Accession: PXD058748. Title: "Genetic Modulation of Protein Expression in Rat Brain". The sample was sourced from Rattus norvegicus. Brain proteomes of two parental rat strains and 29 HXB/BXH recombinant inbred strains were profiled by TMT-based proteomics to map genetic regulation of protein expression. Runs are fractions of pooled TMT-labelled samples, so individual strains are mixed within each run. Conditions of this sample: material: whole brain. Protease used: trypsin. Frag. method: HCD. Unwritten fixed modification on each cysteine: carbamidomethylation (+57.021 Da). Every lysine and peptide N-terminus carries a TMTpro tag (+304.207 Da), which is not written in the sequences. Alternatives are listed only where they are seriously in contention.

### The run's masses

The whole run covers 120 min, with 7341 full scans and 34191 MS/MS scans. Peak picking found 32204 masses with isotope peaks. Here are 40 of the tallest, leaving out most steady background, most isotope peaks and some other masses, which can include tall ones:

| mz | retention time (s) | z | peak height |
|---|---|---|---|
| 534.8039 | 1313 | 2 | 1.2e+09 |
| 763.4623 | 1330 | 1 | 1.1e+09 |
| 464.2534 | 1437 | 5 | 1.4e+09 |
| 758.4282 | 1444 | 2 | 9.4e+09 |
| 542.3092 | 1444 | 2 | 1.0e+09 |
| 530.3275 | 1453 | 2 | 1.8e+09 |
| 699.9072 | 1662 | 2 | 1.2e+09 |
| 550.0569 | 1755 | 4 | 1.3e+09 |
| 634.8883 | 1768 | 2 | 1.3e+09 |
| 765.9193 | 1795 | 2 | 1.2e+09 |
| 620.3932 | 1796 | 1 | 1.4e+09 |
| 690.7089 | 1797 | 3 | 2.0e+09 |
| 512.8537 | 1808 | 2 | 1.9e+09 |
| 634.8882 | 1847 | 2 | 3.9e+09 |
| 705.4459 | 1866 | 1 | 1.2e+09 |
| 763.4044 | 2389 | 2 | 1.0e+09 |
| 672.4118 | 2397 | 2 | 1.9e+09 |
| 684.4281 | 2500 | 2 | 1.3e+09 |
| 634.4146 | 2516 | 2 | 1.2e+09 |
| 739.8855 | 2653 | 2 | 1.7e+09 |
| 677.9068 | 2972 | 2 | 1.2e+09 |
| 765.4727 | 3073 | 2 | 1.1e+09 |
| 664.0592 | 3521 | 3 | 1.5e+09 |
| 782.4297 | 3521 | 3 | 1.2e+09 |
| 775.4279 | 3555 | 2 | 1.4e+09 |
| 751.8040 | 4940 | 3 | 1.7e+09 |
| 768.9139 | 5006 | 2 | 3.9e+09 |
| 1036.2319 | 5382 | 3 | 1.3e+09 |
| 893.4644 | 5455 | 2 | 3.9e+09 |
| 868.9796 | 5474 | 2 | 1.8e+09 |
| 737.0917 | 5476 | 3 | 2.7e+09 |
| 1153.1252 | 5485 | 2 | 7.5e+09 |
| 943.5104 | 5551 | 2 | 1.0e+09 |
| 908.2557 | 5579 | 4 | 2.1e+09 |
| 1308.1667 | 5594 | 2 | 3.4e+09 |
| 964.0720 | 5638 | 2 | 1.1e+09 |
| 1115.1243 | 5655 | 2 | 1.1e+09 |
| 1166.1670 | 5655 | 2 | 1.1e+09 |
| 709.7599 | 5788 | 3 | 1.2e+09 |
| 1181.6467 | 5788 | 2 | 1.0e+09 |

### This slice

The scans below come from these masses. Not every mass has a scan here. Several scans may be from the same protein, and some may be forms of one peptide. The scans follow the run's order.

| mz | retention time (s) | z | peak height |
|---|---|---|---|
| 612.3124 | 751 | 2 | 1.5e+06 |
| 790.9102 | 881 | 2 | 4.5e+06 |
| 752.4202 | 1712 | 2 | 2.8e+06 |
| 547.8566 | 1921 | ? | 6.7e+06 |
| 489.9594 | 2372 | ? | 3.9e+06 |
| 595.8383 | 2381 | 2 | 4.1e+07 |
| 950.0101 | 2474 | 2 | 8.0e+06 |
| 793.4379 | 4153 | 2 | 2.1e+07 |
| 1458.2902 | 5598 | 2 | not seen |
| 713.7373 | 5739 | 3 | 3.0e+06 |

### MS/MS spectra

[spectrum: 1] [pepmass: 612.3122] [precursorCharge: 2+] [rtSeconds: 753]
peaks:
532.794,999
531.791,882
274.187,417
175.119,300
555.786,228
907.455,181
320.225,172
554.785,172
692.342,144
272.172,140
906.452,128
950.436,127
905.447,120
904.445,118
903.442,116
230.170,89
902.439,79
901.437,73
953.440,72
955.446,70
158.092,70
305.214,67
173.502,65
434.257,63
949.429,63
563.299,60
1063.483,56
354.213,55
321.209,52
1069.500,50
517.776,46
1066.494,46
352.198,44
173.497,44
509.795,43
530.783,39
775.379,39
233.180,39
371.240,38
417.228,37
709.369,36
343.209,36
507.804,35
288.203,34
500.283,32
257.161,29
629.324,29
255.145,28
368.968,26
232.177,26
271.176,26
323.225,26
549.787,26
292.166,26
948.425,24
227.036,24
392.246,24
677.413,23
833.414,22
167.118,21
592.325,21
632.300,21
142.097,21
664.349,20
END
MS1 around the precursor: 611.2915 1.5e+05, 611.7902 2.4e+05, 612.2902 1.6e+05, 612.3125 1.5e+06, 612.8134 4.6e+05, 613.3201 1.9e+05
Interpreted peaks:
  175.119 y1
  274.187 y2
  632.300 y5
  592.325 b3
  950.436 b6
  158.092 y1-NH3
  257.161 y2-NH3
  305.214 intact tag
Top hit: GTENEDVR
Posterior probability: 90%
Other candidates: none
From: Tumor necrosis factor receptor superfamily member 21 (Tnfrsf21, D3ZF92)

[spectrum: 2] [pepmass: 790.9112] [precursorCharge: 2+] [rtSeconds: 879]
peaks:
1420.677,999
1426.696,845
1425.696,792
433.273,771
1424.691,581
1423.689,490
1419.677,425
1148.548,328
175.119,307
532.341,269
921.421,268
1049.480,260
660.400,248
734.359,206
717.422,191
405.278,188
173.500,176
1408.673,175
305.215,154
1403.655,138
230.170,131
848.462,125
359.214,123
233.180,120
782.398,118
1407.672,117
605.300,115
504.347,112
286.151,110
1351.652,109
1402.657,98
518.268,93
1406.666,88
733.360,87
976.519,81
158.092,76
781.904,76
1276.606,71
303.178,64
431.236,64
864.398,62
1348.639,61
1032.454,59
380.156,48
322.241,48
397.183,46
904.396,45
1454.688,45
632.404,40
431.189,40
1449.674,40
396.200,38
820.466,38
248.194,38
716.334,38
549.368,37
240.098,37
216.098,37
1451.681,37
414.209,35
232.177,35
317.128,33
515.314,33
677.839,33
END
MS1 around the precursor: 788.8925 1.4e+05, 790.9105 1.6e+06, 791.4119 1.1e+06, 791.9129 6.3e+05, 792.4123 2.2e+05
Interpreted peaks:
  175.119 y1
  303.178 y2
  431.236 y3
  518.268 y4
  605.300 y5
  733.360 y6
  864.398 y7
  921.421 y8
  1049.480 y9
  1148.548 y10
  433.273 b1
  532.341 b2
  660.400 b3
  717.422 b4
  848.462 b5
  976.519 b6
  158.092 y1-NH3
  286.151 y2-NH3
  414.209 y3-NH3
  716.334 y6-NH3
  904.396 y8-NH3
  1032.454 y9-NH3
  515.314 b2-NH3
  405.278 a1
  504.347 a2
  632.404 a3
  820.466 a5
  781.904 prec-H2O++
  782.398 prec-NH3++
  317.128 int(QGM)
  431.189 int(QSSQ)
  305.215 intact tag
Top hit: QVQGMQSSQQR
Posterior probability: 99%
Other candidates: none
From: V-type proton ATPase subunit G (Atp6v1g2, F7EMR7)

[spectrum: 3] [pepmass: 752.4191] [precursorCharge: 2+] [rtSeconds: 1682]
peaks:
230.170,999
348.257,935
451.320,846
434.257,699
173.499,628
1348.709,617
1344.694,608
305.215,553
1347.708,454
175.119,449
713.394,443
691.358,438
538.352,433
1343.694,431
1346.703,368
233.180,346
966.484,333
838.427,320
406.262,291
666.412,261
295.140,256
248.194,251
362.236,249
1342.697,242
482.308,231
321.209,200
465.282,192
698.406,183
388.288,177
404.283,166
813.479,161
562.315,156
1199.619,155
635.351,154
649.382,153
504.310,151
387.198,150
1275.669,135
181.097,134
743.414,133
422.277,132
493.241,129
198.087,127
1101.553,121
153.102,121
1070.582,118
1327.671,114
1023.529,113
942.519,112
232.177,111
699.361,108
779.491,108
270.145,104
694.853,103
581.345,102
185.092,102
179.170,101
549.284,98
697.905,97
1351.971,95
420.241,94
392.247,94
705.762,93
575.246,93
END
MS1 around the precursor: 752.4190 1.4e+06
Interpreted peaks:
  451.320 y1
  538.352 y2
  666.412 y3
  813.479 y4
  942.519 y5
  1070.582 y6
  434.257 b1
  562.315 b2
  691.358 b3
  838.427 b4
  966.484 b5
  649.382 y3-NH3
  406.262 a1
  743.414 prec-H2O++
  305.215 intact tag
Top hit: EQEFQSK
Posterior probability: 99%
Other candidates: none
From: V-type proton ATPase subunit G (Atp6v1g2, F7EMR7)

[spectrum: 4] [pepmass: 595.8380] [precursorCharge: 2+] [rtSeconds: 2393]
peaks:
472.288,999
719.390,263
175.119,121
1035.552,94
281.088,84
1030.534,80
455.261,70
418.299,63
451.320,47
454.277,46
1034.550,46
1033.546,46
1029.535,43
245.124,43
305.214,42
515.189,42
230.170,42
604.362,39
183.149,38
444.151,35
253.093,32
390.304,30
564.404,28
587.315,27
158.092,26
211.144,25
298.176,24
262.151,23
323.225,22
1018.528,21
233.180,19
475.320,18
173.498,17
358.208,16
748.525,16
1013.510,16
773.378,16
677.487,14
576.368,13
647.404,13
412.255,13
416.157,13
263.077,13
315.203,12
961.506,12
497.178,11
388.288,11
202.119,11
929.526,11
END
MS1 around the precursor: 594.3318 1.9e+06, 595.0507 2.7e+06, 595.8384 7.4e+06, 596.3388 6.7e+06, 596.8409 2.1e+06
Interpreted peaks:
  175.119 y1
  262.151 y2
  472.288 y4
  587.315 y5
  773.378 y7
  418.299 b1
  475.320 b2
  604.362 b3
  719.390 b4
  929.526 b6
  158.092 y1-NH3
  245.124 y2-NH3
  358.208 y3-NH3
  454.277 y4-H2O
  455.261 y4-NH3
  390.304 a1
  576.368 a3
  183.149 int(PL-CO)
  211.144 int(PL)
  298.176 int(PLS)
  305.214 intact tag
Top hit: LGEDPLSR
Posterior probability: 99%
Other candidates: none
From: Eukaryotic translation initiation factor 3 subunit A (Eif3a, Q1JU68)

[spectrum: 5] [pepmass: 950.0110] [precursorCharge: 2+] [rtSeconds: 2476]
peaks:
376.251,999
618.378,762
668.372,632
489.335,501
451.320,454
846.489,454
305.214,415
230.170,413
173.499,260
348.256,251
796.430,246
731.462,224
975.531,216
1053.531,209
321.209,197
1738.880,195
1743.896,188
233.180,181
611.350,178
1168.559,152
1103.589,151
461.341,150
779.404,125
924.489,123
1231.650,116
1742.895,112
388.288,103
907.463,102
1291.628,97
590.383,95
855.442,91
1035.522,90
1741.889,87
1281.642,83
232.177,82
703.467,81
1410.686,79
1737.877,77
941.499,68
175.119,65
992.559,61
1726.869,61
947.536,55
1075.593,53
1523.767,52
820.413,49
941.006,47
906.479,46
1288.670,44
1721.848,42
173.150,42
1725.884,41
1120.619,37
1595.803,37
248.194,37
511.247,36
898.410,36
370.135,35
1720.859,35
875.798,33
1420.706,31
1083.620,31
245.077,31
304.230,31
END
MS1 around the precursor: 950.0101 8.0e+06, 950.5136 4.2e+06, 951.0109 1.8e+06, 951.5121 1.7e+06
Interpreted peaks:
  451.320 y1
  611.350 y2
  668.372 y3
  796.430 y4
  924.489 y5
  1053.531 y6
  1168.559 y7
  1281.642 y8
  1410.686 y9
  1523.767 y10
  376.251 b1
  489.335 b2
  618.378 b3
  731.462 b4
  846.489 b5
  975.531 b6
  1103.589 b7
  1231.650 b8
  1288.670 b9
  779.404 y4-NH3
  907.463 y5-NH3
  1035.522 y6-H2O
  348.256 a1
  461.341 a2
  590.383 a3
  703.467 a4
  947.536 a6
  1075.593 a7
  941.006 prec-H2O++
  941.499 prec-NH3++
  245.077 int(DE)
  305.214 intact tag
Top hit: AIEIDEQQGCK
Posterior probability: 99%
Other candidates: none
From: FGFR1 oncogene partner 2 homolog (Fgfr1op2, Q6TA25)

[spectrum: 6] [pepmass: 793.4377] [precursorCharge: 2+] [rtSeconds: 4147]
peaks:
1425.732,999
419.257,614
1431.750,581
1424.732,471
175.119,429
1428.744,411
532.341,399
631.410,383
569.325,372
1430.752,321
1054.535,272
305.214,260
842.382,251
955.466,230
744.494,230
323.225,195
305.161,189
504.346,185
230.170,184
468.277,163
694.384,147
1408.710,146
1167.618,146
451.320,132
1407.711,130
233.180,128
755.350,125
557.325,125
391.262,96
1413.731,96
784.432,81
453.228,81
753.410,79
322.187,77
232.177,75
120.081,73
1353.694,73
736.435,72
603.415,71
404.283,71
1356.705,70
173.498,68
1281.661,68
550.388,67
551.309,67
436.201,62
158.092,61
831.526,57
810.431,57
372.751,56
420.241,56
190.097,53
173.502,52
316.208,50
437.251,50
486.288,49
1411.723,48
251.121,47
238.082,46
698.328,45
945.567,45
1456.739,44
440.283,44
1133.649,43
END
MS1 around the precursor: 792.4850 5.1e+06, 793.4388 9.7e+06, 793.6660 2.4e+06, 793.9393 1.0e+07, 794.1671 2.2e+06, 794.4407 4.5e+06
Interpreted peaks:
  175.119 y1
  322.187 y2
  453.228 y3
  698.328 y6
  755.350 y7
  842.382 y8
  955.466 y9
  1054.535 y10
  1167.618 y11
  419.257 b1
  532.341 b2
  631.410 b3
  744.494 b4
  831.526 b5
  945.567 b7
  1133.649 b9
  158.092 y1-NH3
  305.161 y2-NH3
  436.201 y3-NH3
  391.262 a1
  504.346 a2
  603.415 a3
  784.432 prec-H2O++
  120.081 imm. F
  305.214 intact tag
Top hit: NIVLSGGSTMFR
Posterior probability: 99%
Other candidates: none
From: Actin-related protein 3 (Actr3, Q4V7C7)

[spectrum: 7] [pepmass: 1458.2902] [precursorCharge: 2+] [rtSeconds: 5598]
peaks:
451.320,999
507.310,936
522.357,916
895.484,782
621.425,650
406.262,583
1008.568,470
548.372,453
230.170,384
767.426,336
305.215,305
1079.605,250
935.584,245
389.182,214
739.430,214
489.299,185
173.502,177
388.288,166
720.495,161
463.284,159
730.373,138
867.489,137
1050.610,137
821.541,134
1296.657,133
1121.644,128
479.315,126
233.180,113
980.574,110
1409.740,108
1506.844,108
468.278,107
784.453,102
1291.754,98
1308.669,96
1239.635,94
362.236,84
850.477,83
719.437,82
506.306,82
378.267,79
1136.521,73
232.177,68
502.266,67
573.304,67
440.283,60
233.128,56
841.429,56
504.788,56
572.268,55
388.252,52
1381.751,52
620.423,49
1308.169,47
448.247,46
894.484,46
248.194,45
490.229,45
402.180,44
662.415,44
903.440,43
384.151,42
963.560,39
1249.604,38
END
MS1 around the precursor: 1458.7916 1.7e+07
Interpreted peaks:
  451.320 y1
  522.357 y2
  621.425 y3
  720.495 y4
  821.541 y5
  935.584 y6
  1050.610 y7
  1121.644 y8
  1291.754 y10
  1506.844 y12
  406.262 b1
  507.310 b2
  767.426 b4
  895.484 b5
  1008.568 b6
  1079.605 b7
  1239.635 b8
  1296.657 b9
  1409.740 b10
  489.299 b2-H2O
  378.267 a1
  479.315 a2
  739.430 a4
  867.489 a5
  980.574 a6
  1381.751 a10
  389.182 int(PYQ)
  402.180 int(IACG)
  490.229 int(TPYQ)
  502.266 int(PYQI)
  573.304 int(PYQIA)
  305.215 intact tag
Top hit: TTPYQIACGISQGLADNTVVAK
Posterior probability: 99%
Other candidates: none
From: threonine--tRNA ligase (Tars1, A0A0G2K9V6)

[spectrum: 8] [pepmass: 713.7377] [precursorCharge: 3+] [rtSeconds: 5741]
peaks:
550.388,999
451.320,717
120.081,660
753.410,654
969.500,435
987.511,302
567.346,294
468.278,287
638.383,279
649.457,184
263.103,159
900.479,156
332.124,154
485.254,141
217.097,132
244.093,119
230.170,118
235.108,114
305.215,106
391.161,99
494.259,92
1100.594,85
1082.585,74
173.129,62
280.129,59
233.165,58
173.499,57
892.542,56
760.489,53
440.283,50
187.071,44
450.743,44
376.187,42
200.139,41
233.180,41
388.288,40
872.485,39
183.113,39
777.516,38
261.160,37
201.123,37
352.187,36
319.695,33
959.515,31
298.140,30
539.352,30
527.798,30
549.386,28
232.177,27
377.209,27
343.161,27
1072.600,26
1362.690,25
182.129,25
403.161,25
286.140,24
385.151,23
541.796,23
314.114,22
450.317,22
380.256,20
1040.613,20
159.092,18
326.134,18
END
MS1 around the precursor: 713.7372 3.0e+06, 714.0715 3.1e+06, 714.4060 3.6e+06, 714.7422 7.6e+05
Interpreted peaks:
  451.320 y1
  550.388 y2
  649.457 y3
  777.516 y4
  892.542 y5
  468.278 b1
  567.346 b2
  638.383 b3
  753.410 b4
  900.479 b5
  987.511 b6
  1100.594 b7
  1362.690 b9
  760.489 y4-NH3
  969.500 b6-H2O
  1082.585 b7-H2O
  440.283 a1
  539.352 a2
  872.485 a5
  959.515 a6
  1072.600 a7
  173.129 int(SL-CO)
  183.113 int(SL-H2O)
  187.071 int(AD)
  201.123 int(SL)
  217.097 int(FS-H2O)
  233.165 int(LF-CO)
  235.108 int(FS)
  244.093 int(DQ)
  261.160 int(LF)
  263.103 int(DF)
  286.140 int(VAD)
  343.161 int(DQV)
  376.187 int(LFD)
  391.161 int(FDQ)
  120.081 imm. F
  305.215 intact tag
Top hit: YVADFSLFDQVVK
Posterior probability: 99%
Other candidates: none
From: ATP-sensitive inward rectifier potassium channel 10 (Kcnj10, P49655)

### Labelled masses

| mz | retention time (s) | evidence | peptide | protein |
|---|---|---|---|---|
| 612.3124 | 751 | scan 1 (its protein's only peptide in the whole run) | GTENEDVR | Tnfrsf21 (rests on one peptide) |
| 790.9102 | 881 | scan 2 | QVQGMQSSQQR | Atp6v1g2 |
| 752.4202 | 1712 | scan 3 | EQEFQSK | Atp6v1g2 |
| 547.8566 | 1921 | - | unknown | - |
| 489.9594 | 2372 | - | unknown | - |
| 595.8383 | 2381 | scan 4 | LGEDPLSR | Eif3a |
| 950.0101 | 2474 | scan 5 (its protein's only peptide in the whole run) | AIEIDEQQGCK | Fgfr1op2 (rests on one peptide) |
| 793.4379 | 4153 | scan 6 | NIVLSGGSTMFR | Actr3 |
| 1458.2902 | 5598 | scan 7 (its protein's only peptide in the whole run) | TTPYQIACGISQGLADNTVVAK | Tars1 (rests on one peptide) |
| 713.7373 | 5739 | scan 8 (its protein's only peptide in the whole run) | YVADFSLFDQVVK | Kcnj10 (rests on one peptide) |

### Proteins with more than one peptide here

- Scans 2 and 3: 2 peptides of V-type proton ATPase subunit G (Atp6v1g2, F7EMR7). These scans cover residues 52-58 and 80-90 of its 118 residues.